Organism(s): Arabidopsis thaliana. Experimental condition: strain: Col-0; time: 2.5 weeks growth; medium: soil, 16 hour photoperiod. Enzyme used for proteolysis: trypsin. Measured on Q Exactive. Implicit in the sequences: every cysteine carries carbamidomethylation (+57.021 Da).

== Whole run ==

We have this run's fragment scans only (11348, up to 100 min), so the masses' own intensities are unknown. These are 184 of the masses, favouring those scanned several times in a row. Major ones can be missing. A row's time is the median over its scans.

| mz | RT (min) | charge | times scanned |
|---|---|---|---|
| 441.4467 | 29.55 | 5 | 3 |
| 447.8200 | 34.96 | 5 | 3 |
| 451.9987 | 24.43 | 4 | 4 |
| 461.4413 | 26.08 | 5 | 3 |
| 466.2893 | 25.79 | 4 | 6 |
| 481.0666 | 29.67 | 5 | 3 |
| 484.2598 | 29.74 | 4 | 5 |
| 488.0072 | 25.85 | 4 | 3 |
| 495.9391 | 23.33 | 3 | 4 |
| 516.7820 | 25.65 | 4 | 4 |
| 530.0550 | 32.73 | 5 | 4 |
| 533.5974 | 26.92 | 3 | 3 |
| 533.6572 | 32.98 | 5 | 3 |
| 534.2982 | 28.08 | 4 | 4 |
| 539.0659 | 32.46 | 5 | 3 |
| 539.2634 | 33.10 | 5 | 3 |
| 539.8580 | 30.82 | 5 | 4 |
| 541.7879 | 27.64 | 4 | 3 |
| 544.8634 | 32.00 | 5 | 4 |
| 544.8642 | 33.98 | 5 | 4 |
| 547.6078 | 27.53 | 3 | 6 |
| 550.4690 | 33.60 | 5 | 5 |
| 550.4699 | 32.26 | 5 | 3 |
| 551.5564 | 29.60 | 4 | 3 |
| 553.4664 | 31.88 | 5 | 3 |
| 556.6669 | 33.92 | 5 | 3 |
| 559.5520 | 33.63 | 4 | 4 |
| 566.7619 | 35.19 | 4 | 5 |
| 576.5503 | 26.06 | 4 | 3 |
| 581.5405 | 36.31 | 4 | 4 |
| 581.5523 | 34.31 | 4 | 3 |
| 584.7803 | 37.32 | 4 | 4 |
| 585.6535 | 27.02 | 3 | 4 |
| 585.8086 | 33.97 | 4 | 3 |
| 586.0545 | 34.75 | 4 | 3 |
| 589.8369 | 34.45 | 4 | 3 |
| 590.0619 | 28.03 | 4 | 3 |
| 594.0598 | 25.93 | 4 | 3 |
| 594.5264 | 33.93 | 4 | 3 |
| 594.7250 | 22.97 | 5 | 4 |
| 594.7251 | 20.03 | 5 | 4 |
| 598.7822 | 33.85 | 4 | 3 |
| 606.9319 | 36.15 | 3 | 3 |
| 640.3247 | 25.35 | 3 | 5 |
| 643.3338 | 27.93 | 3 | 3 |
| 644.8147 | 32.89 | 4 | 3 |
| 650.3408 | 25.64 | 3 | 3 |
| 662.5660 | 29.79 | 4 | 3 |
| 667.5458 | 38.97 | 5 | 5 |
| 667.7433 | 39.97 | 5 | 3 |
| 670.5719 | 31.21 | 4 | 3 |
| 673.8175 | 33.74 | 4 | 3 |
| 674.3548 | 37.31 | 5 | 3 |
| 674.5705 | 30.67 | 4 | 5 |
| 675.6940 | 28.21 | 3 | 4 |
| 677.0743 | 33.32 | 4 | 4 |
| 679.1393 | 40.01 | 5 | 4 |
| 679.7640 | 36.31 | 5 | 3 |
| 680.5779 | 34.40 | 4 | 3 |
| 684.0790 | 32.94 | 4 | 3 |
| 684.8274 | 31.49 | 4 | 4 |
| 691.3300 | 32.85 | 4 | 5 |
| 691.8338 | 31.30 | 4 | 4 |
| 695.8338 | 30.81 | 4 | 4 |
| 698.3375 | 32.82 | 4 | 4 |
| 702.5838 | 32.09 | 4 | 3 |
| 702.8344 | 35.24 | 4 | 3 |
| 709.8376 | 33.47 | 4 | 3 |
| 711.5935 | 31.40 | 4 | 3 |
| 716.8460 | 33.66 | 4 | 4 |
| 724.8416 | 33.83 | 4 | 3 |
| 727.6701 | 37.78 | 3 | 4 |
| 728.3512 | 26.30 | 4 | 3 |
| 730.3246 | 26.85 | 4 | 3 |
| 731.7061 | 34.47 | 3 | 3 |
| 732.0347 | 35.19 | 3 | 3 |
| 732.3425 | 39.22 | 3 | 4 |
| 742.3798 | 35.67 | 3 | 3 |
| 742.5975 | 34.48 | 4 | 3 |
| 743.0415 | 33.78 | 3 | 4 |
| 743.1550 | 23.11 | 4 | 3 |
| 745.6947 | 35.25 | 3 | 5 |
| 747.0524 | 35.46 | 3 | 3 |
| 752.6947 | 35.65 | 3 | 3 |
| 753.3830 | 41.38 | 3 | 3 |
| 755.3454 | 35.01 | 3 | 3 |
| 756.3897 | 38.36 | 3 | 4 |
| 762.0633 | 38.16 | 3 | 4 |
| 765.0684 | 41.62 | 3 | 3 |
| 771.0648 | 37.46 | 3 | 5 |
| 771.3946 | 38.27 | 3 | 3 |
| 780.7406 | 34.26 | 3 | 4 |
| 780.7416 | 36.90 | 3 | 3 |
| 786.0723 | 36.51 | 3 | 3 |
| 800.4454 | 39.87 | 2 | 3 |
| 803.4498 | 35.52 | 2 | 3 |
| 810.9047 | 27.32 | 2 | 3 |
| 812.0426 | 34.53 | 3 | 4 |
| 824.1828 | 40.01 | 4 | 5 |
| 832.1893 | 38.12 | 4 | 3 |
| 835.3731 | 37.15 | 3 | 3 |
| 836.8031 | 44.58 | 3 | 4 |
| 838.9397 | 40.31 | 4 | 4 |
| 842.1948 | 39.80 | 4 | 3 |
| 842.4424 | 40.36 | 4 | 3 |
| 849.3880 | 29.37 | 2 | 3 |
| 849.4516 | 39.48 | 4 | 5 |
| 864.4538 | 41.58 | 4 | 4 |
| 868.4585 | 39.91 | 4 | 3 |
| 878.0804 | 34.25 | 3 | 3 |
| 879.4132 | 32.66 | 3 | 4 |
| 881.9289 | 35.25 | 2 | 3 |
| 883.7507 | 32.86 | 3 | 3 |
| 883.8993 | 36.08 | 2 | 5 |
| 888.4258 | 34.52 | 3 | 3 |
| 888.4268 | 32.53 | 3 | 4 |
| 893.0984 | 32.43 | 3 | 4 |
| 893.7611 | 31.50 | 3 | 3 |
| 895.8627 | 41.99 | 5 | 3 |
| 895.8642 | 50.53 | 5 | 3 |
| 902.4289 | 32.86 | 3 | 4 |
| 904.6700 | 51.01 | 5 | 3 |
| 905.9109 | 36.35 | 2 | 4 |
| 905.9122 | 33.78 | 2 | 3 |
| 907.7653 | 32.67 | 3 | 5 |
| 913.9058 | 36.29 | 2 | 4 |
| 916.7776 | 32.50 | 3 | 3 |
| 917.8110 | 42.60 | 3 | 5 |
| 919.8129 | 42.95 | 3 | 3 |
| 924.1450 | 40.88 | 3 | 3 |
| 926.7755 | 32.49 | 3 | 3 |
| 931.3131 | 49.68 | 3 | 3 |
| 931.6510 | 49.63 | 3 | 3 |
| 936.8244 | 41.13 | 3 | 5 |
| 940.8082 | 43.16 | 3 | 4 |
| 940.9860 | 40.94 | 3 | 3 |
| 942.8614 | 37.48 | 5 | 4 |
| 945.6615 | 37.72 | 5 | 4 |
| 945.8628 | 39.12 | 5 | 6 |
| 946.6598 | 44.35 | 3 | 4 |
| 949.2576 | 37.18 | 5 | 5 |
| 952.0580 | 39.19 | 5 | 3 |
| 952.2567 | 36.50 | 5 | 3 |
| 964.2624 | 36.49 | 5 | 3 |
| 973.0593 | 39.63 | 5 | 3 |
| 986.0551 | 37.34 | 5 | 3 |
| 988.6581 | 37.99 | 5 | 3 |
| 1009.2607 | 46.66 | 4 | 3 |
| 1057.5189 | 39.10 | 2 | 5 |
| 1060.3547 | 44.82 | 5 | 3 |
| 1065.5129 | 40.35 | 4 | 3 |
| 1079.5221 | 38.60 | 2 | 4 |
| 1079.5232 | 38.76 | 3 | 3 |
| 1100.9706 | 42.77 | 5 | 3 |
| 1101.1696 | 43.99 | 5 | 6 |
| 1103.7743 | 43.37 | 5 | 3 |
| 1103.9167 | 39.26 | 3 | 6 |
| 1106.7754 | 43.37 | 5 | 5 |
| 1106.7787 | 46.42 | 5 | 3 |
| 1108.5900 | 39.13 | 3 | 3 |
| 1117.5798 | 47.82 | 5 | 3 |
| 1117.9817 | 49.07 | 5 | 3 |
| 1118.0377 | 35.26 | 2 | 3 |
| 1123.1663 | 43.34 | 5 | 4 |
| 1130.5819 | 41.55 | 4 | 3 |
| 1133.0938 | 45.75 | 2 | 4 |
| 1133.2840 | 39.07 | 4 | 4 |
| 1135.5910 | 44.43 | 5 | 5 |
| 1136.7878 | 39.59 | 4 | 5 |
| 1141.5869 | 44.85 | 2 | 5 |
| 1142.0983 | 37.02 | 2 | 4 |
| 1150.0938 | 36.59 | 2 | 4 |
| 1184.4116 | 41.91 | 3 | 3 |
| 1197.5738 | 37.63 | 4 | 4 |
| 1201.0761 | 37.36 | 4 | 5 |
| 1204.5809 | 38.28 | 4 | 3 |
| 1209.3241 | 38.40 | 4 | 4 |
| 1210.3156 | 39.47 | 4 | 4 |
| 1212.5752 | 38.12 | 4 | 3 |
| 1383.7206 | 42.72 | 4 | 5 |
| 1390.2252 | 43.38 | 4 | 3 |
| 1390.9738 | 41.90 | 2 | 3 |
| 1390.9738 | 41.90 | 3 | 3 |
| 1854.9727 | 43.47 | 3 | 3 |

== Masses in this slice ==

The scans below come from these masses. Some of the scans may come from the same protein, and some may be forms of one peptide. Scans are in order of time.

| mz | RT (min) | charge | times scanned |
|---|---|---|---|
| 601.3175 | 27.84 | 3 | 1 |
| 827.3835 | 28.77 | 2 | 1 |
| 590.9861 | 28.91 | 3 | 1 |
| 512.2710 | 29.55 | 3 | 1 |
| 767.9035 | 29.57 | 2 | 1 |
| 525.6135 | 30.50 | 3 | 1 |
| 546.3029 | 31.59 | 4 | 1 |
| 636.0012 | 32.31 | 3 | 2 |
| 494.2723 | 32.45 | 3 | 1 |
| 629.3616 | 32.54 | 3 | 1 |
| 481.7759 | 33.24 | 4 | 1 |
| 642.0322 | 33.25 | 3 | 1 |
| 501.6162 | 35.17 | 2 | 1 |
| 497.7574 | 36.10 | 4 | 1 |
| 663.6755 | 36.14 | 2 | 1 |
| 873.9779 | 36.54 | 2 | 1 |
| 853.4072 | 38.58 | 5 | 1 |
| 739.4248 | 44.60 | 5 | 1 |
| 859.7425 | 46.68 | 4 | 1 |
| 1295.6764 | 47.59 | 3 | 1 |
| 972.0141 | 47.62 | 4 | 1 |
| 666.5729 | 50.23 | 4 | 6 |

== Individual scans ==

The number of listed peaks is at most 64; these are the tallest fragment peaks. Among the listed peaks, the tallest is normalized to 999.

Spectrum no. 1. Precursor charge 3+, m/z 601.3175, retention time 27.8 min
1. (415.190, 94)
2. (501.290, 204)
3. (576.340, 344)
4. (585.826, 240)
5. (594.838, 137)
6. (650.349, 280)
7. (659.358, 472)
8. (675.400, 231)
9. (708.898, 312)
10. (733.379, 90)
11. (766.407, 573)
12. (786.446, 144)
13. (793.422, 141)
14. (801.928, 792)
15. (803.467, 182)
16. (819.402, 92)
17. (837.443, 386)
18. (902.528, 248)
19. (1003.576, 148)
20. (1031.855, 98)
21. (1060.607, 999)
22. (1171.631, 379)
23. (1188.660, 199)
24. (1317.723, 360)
Peak assignments:
576.340 → y5
585.826 → y11-H2O 2+
594.838 → y11 2+
650.349 → y12-H2O 2+
659.358 → y12 2+
675.400 → y6
708.898 → y13 2+
766.407 → y14 2+
786.446 → y7-NH3
793.422 → y15-NH3 2+
801.928 → y15 2+
803.467 → y7
819.402 → b17-H2O 2+
837.443 → y16 2+
902.528 → y8
1003.576 → y9
1060.607 → y10
1171.631 → y11-NH3
1188.660 → y11
1317.723 → y12
Proposed sequence: GAAADVEQGTVQVSDKVK
ID confidence: confident, 99%

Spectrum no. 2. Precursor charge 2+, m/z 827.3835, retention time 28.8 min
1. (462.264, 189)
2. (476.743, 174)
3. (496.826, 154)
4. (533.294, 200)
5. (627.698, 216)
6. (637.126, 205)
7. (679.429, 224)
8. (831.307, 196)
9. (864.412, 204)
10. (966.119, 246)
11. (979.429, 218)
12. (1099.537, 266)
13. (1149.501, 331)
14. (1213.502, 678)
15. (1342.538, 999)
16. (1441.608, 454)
Peak assignments:
462.264 → y4
533.294 → y5
864.412 → y8
979.429 → y9
1149.501 → y11-CH4SO
1213.502 → y11
1342.538 → y12
1441.608 → y13
Proposed sequence: VLVESM(ox)DDTDADSLK
ID confidence: probable, 90%

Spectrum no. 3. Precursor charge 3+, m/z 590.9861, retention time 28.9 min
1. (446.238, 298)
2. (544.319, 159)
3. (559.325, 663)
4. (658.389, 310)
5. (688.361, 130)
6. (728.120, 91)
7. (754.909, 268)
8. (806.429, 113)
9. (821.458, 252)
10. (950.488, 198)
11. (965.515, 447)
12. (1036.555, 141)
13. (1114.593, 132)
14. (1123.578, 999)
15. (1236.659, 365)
Peak assignments:
446.238 → y4
559.325 → y5
658.389 → y6
754.909 → y15 2+
806.429 → b8
821.458 → y7
950.488 → b10
965.515 → y9
1036.555 → y10
1123.578 → y11
1236.659 → y12
Proposed sequence: VYSGKISAGSYVLNANK
ID confidence: confident, 99%

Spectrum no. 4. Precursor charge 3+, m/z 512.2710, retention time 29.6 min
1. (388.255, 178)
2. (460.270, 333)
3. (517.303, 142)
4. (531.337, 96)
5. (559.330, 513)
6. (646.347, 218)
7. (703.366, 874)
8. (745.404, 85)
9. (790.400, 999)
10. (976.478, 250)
Peak assignments:
388.255 → y4
460.270 → b4
517.303 → y5
531.337 → a5
559.330 → b5
646.347 → y6
703.366 → y7
745.404 → b6
790.400 → y8
976.478 → y9
Proposed sequence: M(ox)KAIVWSGEELGAK
ID confidence: probable, 90%

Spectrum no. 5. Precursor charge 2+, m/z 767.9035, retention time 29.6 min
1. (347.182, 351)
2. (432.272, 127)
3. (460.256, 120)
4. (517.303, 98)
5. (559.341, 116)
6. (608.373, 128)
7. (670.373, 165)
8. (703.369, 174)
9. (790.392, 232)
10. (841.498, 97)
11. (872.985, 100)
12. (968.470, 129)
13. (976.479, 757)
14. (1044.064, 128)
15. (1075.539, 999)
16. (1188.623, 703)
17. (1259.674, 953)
The same neutral mass as scan 4, at another charge and at about the same time. The peaks in common include that scan's b5, y5, y7, y8 and y9.
Peak assignments:
347.182 → b3
460.256 → b4
517.303 → y5
559.341 → b5
703.369 → y7
790.392 → y8
976.479 → y9
1075.539 → y10
1188.623 → y11
1259.674 → y12
Proposed sequence: M(ox)KAIVWSGEELGAK
ID confidence: confident, 99%

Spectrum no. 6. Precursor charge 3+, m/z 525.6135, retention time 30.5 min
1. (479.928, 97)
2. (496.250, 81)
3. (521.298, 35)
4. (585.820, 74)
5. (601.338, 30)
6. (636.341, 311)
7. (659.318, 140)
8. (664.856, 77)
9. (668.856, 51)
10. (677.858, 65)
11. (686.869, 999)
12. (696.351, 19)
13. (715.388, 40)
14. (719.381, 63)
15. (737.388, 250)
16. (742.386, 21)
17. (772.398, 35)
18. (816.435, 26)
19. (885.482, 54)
Peak assignments:
496.250 → y4
521.298 → y8 2+
585.820 → y9 2+
636.341 → y10 2+
659.318 → y5
677.858 → y11-H2O 2+
686.869 → y11 2+
737.388 → y12 2+
772.398 → y6
885.482 → y7
Proposed sequence: TTTTERILYYTGR
ID confidence: confident, 99%

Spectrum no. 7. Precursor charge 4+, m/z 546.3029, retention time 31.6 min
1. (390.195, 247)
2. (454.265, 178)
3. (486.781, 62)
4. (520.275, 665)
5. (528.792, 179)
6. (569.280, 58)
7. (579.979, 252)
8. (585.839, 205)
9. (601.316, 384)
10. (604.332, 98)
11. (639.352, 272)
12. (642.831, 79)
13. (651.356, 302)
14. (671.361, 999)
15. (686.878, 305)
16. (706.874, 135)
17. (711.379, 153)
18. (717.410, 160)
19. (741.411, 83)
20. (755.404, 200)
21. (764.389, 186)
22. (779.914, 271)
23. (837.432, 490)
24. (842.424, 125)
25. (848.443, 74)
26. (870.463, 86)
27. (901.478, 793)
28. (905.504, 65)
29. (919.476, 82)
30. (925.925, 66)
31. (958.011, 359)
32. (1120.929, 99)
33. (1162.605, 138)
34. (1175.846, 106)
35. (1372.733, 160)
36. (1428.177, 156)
Peak assignments:
390.195 → y4
454.265 → int PLKD
520.275 → y14 3+
585.839 → b10 2+
601.316 → y16 3+
671.361 → y18 3+
711.379 → y7
779.914 → y14 2+
837.432 → y15 2+
842.424 → y8
901.478 → y16 2+
958.011 → y17 2+
Proposed sequence: AVPLKDYRNIGIMAHIDAGK
ID confidence: probable, 90%

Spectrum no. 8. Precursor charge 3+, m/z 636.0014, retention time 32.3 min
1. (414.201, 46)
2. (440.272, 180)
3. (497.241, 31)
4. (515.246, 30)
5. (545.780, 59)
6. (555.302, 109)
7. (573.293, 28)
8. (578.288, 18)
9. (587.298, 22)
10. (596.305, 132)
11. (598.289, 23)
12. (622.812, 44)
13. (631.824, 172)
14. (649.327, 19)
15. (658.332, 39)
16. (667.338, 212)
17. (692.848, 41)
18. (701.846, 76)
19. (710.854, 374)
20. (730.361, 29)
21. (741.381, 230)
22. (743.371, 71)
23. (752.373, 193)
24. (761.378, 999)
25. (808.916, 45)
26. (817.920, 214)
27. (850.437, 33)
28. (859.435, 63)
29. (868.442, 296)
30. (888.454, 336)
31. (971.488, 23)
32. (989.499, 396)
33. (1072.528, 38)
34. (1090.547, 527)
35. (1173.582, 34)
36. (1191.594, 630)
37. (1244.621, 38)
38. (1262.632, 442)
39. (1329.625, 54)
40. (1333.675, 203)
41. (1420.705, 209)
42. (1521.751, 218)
Peak assignments:
440.272 → y3
545.780 → y8 2+
555.302 → y4
587.298 → y9-H2O 2+
596.305 → y9 2+
622.812 → y10-H2O 2+
631.824 → y10 2+
658.332 → y11-H2O 2+
667.338 → y11 2+
701.846 → y12-H2O 2+
710.854 → y12 2+
741.381 → y5
752.373 → y13-H2O 2+
761.378 → y13 2+
808.916 → y14-H2O 2+
817.920 → y14 2+
859.435 → y15-H2O 2+
868.442 → y15 2+
888.454 → y6
971.488 → y7-H2O
989.499 → y7
1072.528 → y8-H2O
1090.547 → y8
1173.582 → y9-H2O
1191.594 → y9
1244.621 → y10-H2O
1262.632 → y10
1333.675 → y11
1420.705 → y12
1521.751 → y13
Proposed sequence: GITITSAATTTFWDKHR
ID confidence: confident, 99%

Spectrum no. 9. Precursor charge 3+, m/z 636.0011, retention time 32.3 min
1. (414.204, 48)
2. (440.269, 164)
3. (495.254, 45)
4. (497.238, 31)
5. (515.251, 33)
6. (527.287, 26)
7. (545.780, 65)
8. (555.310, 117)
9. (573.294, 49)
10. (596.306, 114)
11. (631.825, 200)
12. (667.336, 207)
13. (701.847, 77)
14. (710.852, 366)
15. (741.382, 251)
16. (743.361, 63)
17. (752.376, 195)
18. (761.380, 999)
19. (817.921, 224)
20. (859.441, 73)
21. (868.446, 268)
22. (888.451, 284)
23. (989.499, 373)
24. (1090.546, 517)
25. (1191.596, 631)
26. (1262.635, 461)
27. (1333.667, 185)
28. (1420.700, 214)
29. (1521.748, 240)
The same precursor as scan 8 and at about the same time. The peaks in common include scan 8's y11, y11 2+, y12, y12 2+, y13, y13 2+, y14 2+ and y15 2+.
Peak assignments:
495.254 → y7 2+
545.780 → y8 2+
596.306 → y9 2+
631.825 → y10 2+
667.336 → y11 2+
701.847 → y12-H2O 2+
710.852 → y12 2+
741.382 → y5
752.376 → y13-H2O 2+
761.380 → y13 2+
817.921 → y14 2+
859.441 → y15-H2O 2+
868.446 → y15 2+
888.451 → y6
989.499 → y7
1090.546 → y8
1191.596 → y9
1262.635 → y10
1333.667 → y11
1420.700 → y12
1521.748 → y13
Proposed sequence: GITITSAATTTFWDKHR
ID confidence: confident, 99%

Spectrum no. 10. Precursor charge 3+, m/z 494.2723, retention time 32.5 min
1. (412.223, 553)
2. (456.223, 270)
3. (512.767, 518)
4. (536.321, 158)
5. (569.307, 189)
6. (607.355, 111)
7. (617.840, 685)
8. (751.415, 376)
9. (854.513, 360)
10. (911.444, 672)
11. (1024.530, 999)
Peak assignments:
412.223 → y11 3+
456.223 → y8 2+
512.767 → y9 2+
536.321 → y4
569.307 → y10 2+
607.355 → y5
617.840 → y11 2+
751.415 → y7
911.444 → y8
1024.530 → y9
Proposed sequence: FVPILCGSAFKNK
ID confidence: confident, 99%

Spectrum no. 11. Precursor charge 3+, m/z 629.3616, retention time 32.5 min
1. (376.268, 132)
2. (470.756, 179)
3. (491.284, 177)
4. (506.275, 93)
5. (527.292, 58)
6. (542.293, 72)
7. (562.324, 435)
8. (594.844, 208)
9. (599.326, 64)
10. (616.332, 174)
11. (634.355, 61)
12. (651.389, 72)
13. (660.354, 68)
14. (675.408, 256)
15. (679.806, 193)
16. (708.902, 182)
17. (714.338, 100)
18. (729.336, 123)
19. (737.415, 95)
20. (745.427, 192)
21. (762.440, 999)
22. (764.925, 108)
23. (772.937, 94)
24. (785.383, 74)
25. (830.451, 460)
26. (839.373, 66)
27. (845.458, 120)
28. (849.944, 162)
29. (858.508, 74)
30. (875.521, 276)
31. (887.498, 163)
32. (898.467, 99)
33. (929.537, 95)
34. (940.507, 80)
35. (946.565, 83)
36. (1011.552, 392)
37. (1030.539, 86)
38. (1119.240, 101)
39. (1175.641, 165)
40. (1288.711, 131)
Peak assignments:
470.756 → b8 2+
491.284 → y4
506.275 → b9 2+
562.324 → y5
675.408 → y6
708.902 → y13 2+
762.440 → y7
772.937 → y14 2+
830.451 → y15 2+
858.508 → y8-NH3
875.521 → y8
929.537 → y9-NH3
940.507 → b8
946.565 → y9
1011.552 → b9
1175.641 → y11
1288.711 → y12
Proposed sequence: LLDQKLNDALSIADKTK
ID confidence: confident, 99%

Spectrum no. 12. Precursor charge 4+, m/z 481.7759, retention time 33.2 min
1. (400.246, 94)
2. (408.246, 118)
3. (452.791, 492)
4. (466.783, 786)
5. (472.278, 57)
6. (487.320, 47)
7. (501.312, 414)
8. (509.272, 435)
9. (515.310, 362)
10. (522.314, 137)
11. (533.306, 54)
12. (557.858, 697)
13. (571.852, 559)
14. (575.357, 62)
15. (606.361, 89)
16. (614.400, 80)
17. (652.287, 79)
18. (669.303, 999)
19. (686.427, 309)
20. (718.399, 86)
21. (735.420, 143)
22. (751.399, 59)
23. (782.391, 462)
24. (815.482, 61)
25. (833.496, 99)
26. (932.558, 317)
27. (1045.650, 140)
Peak assignments:
408.246 → b8-H2O 2+
466.783 → b9 2+
501.312 → b5
509.272 → y5
515.310 → b10 2+
571.852 → b11 2+
652.287 → y6-NH3
669.303 → y6
686.427 → b7
782.391 → y7
815.482 → b8-H2O
833.496 → b8
932.558 → b9
Proposed sequence: KGTITGKFVPILCGSAFK
ID confidence: probable, 90%

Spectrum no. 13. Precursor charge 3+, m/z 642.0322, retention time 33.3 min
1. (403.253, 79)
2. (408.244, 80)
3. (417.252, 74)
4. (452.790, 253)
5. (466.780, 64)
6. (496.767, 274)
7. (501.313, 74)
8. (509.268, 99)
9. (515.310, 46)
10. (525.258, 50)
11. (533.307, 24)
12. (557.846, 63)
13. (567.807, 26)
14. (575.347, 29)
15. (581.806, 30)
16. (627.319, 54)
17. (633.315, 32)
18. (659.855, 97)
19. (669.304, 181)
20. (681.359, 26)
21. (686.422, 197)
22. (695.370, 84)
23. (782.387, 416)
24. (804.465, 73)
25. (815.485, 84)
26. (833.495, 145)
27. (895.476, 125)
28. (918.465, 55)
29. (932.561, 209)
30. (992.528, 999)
The same neutral mass as scan 12, at another charge and at about the same time. Recurring here: that scan's b7, b8, b9, b9 2+, b10 2+, y5, y6 and y7.
Peak assignments:
408.244 → b8-H2O 2+
417.252 → b8 2+
466.780 → b9 2+
496.767 → y9 2+
509.268 → y5
515.310 → b10 2+
669.304 → y6
686.422 → b7
782.387 → y7
815.485 → b8-H2O
833.495 → b8
895.476 → y8
932.561 → b9
992.528 → y9
Proposed sequence: KGTITGKFVPILCGSAFK
ID confidence: probable, 90%

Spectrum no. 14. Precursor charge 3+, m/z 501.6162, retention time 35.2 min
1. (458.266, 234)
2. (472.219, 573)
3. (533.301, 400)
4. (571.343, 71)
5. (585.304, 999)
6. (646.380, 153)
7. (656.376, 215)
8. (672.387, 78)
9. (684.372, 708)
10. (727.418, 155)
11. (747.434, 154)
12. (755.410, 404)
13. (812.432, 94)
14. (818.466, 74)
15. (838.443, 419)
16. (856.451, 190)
Peak assignments:
458.266 → int LSEK
472.219 → b4
533.301 → y5
585.304 → b5
646.380 → y6
656.376 → a6
684.372 → b6
727.418 → a7
747.434 → y7
755.410 → b7
818.466 → y8
838.443 → b8-H2O
856.451 → b8
Proposed sequence: AREDLVATLSEKLG isolated at M+1
ID confidence: probable, 90%

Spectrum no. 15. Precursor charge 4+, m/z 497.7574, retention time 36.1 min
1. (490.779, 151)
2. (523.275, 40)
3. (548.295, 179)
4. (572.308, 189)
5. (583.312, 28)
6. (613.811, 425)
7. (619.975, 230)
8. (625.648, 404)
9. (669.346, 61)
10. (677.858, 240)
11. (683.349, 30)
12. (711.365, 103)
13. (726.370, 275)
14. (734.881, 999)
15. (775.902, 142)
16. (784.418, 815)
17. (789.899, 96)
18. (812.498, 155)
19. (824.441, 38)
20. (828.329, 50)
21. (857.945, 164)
Peak assignments:
490.779 → y8 2+
523.275 → y13 3+
548.295 → y9 2+
572.308 → y14 3+
583.312 → y4
613.811 → y10 2+
625.648 → y15 3+
669.346 → y11-NH3 2+
677.858 → y11 2+
711.365 → y6
726.370 → y12-NH3 2+
734.881 → y12 2+
775.902 → y13-NH3 2+
784.418 → y13 2+
824.441 → y7
857.945 → y14 2+
Proposed sequence: ICFVNKMDRLGANFFR
ID confidence: confident, 99%

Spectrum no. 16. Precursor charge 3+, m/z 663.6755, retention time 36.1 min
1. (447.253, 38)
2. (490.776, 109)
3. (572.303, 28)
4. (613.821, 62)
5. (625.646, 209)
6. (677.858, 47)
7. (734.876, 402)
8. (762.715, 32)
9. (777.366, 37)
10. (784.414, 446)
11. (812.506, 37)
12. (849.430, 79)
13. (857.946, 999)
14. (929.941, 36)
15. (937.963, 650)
Peak assignments:
490.776 → y8 2+
572.303 → y14 3+
625.646 → y15 3+
677.858 → y11 2+
734.876 → y12 2+
784.414 → y13 2+
849.430 → y14-NH3 2+
857.946 → y14 2+
937.963 → y15 2+
Proposed sequence: ICFVNKMDRLGANFFR isolated at M+1
ID confidence: probable, 90%

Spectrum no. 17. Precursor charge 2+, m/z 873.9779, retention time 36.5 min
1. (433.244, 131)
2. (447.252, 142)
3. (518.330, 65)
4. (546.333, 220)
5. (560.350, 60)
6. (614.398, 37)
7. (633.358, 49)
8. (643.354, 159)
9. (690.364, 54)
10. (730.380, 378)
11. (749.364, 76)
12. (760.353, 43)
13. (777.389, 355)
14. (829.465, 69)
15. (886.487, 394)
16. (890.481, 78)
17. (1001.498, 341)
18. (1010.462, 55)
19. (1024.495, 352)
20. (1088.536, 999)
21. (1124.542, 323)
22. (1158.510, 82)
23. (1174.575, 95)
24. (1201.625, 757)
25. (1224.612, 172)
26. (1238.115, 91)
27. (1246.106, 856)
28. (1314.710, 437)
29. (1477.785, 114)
Peak assignments:
433.244 → b4
546.333 → b5
643.354 → y6
730.380 → y7
829.465 → y8
886.487 → y9
1001.498 → y10
1088.536 → y11
1201.625 → b12
1314.710 → y13
1477.785 → y14
Proposed sequence: AVVYLISDGVSPSNIGR
ID confidence: confident, 99%

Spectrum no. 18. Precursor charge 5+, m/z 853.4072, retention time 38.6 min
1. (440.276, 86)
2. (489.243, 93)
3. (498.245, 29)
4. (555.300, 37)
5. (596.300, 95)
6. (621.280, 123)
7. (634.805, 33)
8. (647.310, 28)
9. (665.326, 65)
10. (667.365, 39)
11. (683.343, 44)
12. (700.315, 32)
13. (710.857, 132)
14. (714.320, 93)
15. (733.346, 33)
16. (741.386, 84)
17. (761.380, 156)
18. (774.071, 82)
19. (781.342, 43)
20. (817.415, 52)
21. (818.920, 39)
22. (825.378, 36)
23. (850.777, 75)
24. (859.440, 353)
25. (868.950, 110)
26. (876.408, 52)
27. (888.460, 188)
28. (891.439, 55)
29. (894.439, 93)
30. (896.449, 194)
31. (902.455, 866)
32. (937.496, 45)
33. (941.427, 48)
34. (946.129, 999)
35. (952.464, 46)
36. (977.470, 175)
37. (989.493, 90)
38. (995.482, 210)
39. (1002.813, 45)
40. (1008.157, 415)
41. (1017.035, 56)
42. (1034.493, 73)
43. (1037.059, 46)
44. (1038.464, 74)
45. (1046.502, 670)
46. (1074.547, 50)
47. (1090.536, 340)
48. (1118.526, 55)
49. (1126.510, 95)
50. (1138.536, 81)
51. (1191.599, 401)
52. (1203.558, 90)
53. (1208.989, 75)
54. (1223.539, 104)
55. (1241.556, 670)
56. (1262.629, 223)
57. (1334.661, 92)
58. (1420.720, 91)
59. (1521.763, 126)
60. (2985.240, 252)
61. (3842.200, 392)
Against scan 8, this peptide measures about 2357.02 Da heavier. Shared peaks include scan 8's y8, y9, y9 2+, y10, y12, y12 2+, y13 and y13 2+.
Peak assignments:
440.276 → y3
489.243 → b10-H2O 2+
498.245 → b10 2+
555.300 → y4
596.300 → y9 2+
621.280 → b12 2+
647.310 → b6-H2O
665.326 → b6
710.857 → y12 2+
714.320 → b13 2+
741.386 → y5
761.380 → y13 2+
859.440 → y22 3+
876.408 → b9-H2O
888.460 → y6
894.439 → b9
902.455 → y23 3+
946.129 → y24 3+
977.470 → b10-H2O
989.493 → y7
995.482 → b10
1008.157 → y25 3+
1046.502 → y26 3+
1090.536 → y8
1126.510 → b11
1191.599 → y9
1223.539 → b12-H2O
1241.556 → b12
1262.629 → y10
1420.720 → y12
1521.763 → y13
Proposed sequence: IGEVHEGTATMDWMEQEQERGITITSAATTTFWDKHR
ID confidence: confident, 99%

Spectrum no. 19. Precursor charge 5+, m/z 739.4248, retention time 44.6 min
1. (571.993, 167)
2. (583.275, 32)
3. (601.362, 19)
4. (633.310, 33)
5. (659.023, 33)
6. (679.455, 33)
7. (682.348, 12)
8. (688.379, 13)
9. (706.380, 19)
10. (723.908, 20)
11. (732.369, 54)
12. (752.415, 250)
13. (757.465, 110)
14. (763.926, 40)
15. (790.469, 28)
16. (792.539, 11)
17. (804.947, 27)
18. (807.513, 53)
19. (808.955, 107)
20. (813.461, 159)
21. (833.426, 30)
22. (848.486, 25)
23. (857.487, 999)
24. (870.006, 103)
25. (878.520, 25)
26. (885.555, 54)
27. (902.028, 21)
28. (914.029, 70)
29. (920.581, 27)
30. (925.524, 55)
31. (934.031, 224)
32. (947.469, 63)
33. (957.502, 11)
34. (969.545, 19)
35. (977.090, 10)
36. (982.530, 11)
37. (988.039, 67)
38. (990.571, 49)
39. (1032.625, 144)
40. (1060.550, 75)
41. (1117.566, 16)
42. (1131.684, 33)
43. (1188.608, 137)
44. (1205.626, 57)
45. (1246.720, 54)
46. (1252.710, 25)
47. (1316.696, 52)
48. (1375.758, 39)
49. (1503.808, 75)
Peak assignments:
571.993 → y16 3+
583.275 → int PIGAED
601.362 → y5
633.310 → b5
688.379 → y12 2+
723.908 → y13 2+
732.369 → b6
752.415 → y14 2+
757.465 → y7
763.926 → b14 2+
804.947 → b15-NH3 2+
808.955 → y15 2+
813.461 → b15 2+
833.426 → b7
848.486 → y16-H2O 2+
857.487 → y16 2+
870.006 → b16 2+
878.520 → y25 3+
885.555 → y8
914.029 → y17 2+
925.524 → b17-NH3 2+
934.031 → b17 2+
947.469 → b8
969.545 → y18-NH3 2+
990.571 → b18 2+
1032.625 → y9
1060.550 → b9
1117.566 → b10
1131.684 → y10
1188.608 → b11
1246.720 → y11
1252.710 → b12-CH4SO
1316.696 → b12
1375.758 → y12
1503.808 → y14
Proposed sequence: TRDM(ox)IVTNLGAKPLVLQIPIGAEDVFKGVVDLVR
ID confidence: confident, 99%

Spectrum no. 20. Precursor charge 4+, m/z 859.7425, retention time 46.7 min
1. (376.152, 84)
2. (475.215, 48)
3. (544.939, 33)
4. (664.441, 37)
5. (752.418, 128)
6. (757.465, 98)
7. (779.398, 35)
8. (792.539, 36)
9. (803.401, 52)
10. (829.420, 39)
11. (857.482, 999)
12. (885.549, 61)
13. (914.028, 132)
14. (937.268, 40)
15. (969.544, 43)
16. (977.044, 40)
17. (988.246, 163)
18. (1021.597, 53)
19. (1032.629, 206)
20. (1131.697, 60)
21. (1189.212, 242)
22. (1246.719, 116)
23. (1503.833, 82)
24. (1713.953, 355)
Compared with scan 19, this peptide measures about 257.15 Da lighter. The peaks in common include scan 19's y8, y9, y10, y11, y14, y14 2+, y16 2+ and y17 2+. Moved by the same mass: scan 19's b6 to 475.215 (b4 here), b9 to 803.401 (b7 here).
Peak assignments:
376.152 → b3
475.215 → b4
664.441 → int PLVLQI
752.418 → y14 2+
757.465 → y7
803.401 → b7
857.482 → y16 2+
885.549 → y8
914.028 → y17 2+
969.544 → y18-NH3 2+
1032.629 → y9
1131.697 → y10
1189.212 → y22 2+
1246.719 → y11
1503.833 → y14
1713.953 → y16
Proposed sequence: DM(ox)IVTNLGAKPLVLQIPIGAEDVFKGVVDLVR
ID confidence: probable, 90%

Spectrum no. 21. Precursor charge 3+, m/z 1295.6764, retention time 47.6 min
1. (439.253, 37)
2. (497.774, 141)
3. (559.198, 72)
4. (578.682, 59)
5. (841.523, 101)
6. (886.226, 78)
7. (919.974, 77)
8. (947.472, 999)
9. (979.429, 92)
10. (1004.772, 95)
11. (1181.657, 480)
Peak assignments:
439.253 → int PLLD
841.523 → y7
947.472 → y17 2+
1181.657 → y10
Proposed sequence: GVQPLLDAVVDYLPSPVEVPPMNGTDPENPEITIIR
ID confidence: possible, 60%

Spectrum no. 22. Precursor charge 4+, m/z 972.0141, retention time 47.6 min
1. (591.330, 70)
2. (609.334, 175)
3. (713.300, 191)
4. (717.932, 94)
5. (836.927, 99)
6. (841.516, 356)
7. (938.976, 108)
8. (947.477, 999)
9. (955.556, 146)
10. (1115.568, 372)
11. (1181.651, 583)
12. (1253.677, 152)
Peak assignments:
591.330 → y10 2+
841.516 → y7
947.477 → y17 2+
955.556 → y8
1181.651 → y10
Proposed sequence: GVQPLLDAVVDYLPSPVEVPPMNGTDPENPEITIIR
ID confidence: possible, 60%

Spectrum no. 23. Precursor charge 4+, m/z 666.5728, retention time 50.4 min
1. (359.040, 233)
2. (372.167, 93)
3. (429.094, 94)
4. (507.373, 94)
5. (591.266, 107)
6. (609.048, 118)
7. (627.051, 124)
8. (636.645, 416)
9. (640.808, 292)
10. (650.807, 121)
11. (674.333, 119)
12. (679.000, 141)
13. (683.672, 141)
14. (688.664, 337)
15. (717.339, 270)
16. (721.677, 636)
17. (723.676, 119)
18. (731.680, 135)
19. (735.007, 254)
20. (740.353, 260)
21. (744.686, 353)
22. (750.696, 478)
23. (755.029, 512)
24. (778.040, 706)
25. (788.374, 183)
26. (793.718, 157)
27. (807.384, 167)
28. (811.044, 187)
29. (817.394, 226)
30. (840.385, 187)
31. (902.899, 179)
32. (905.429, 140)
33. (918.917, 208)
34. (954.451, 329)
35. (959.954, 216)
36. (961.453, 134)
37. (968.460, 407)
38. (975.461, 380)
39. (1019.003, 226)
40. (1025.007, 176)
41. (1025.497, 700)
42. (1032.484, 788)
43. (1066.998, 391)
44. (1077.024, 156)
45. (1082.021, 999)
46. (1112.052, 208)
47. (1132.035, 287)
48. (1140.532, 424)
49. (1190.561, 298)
Peak assignments: no ion series assigned
Proposed sequence: no confident match

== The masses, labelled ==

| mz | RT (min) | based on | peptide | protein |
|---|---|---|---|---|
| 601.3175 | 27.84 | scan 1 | GAAADVEQGTVQVSDKVK | Uncharacterized protein At5g23890 (Q8H149) |
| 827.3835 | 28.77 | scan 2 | VLVESM(ox)DDTDADSLK | EMB86 |
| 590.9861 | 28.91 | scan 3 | VYSGKISAGSYVLNANK | CPEFG |
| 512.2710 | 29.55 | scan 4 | M(ox)KAIVWSGEELGAK | CPEFG |
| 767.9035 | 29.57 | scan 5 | M(ox)KAIVWSGEELGAK | CPEFG |
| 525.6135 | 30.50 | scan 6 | TTTTERILYYTGR | CPEFG |
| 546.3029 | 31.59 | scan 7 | AVPLKDYRNIGIMAHIDAGK | CPEFG |
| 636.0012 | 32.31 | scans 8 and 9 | GITITSAATTTFWDKHR | CPEFG |
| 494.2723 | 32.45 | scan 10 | FVPILCGSAFKNK | CPEFG |
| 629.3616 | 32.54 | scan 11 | LLDQKLNDALSIADKTK | EMB86 |
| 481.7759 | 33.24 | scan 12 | KGTITGKFVPILCGSAFK | CPEFG |
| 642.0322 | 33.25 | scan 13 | KGTITGKFVPILCGSAFK | CPEFG |
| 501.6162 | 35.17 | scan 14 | AREDLVATLSEKLG isolated at M+1 | EMB86 |
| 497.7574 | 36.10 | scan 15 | ICFVNKMDRLGANFFR | CPEFG |
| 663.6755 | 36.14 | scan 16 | ICFVNKMDRLGANFFR isolated at M+1 | CPEFG |
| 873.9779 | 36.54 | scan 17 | AVVYLISDGVSPSNIGR | EMB86 |
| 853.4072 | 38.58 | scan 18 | IGEVHEGTATMDWMEQEQERGITITSAATTTFWDKHR | CPEFG |
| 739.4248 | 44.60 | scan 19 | TRDM(ox)IVTNLGAKPLVLQIPIGAEDVFKGVVDLVR | CPEFG |
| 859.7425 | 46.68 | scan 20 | DM(ox)IVTNLGAKPLVLQIPIGAEDVFKGVVDLVR | CPEFG |
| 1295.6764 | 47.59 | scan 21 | GVQPLLDAVVDYLPSPVEVPPMNGTDPENPEITIIR (uncertain) | CPEFG, if the peptide is right |
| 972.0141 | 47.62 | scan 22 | GVQPLLDAVVDYLPSPVEVPPMNGTDPENPEITIIR (uncertain) | CPEFG, if the peptide is right |
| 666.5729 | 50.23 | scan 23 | unlabelled | - |

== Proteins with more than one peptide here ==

- Scans 2, 11, 14 and 17: 4 peptides of Alanine--tRNA ligase, chloroplastic/mitochondrial (EMB86, Q9FFC7). These scans cover residues 355-371, 450-466, 868-882 and 965-978 of its 978 residues.
- Scans 3, 4, 5, 6, 7, 8, 9, 10, 12, 13, 15, 16, 18, 19 and 20: 11 peptides of Elongation factor G, chloroplastic (CPEFG, Q9SI75). These scans cover residues 90-122, 126-162, 217-280, 333-352 and 417-433 of its 783 residues. Scans 21 and 22 may belong here too.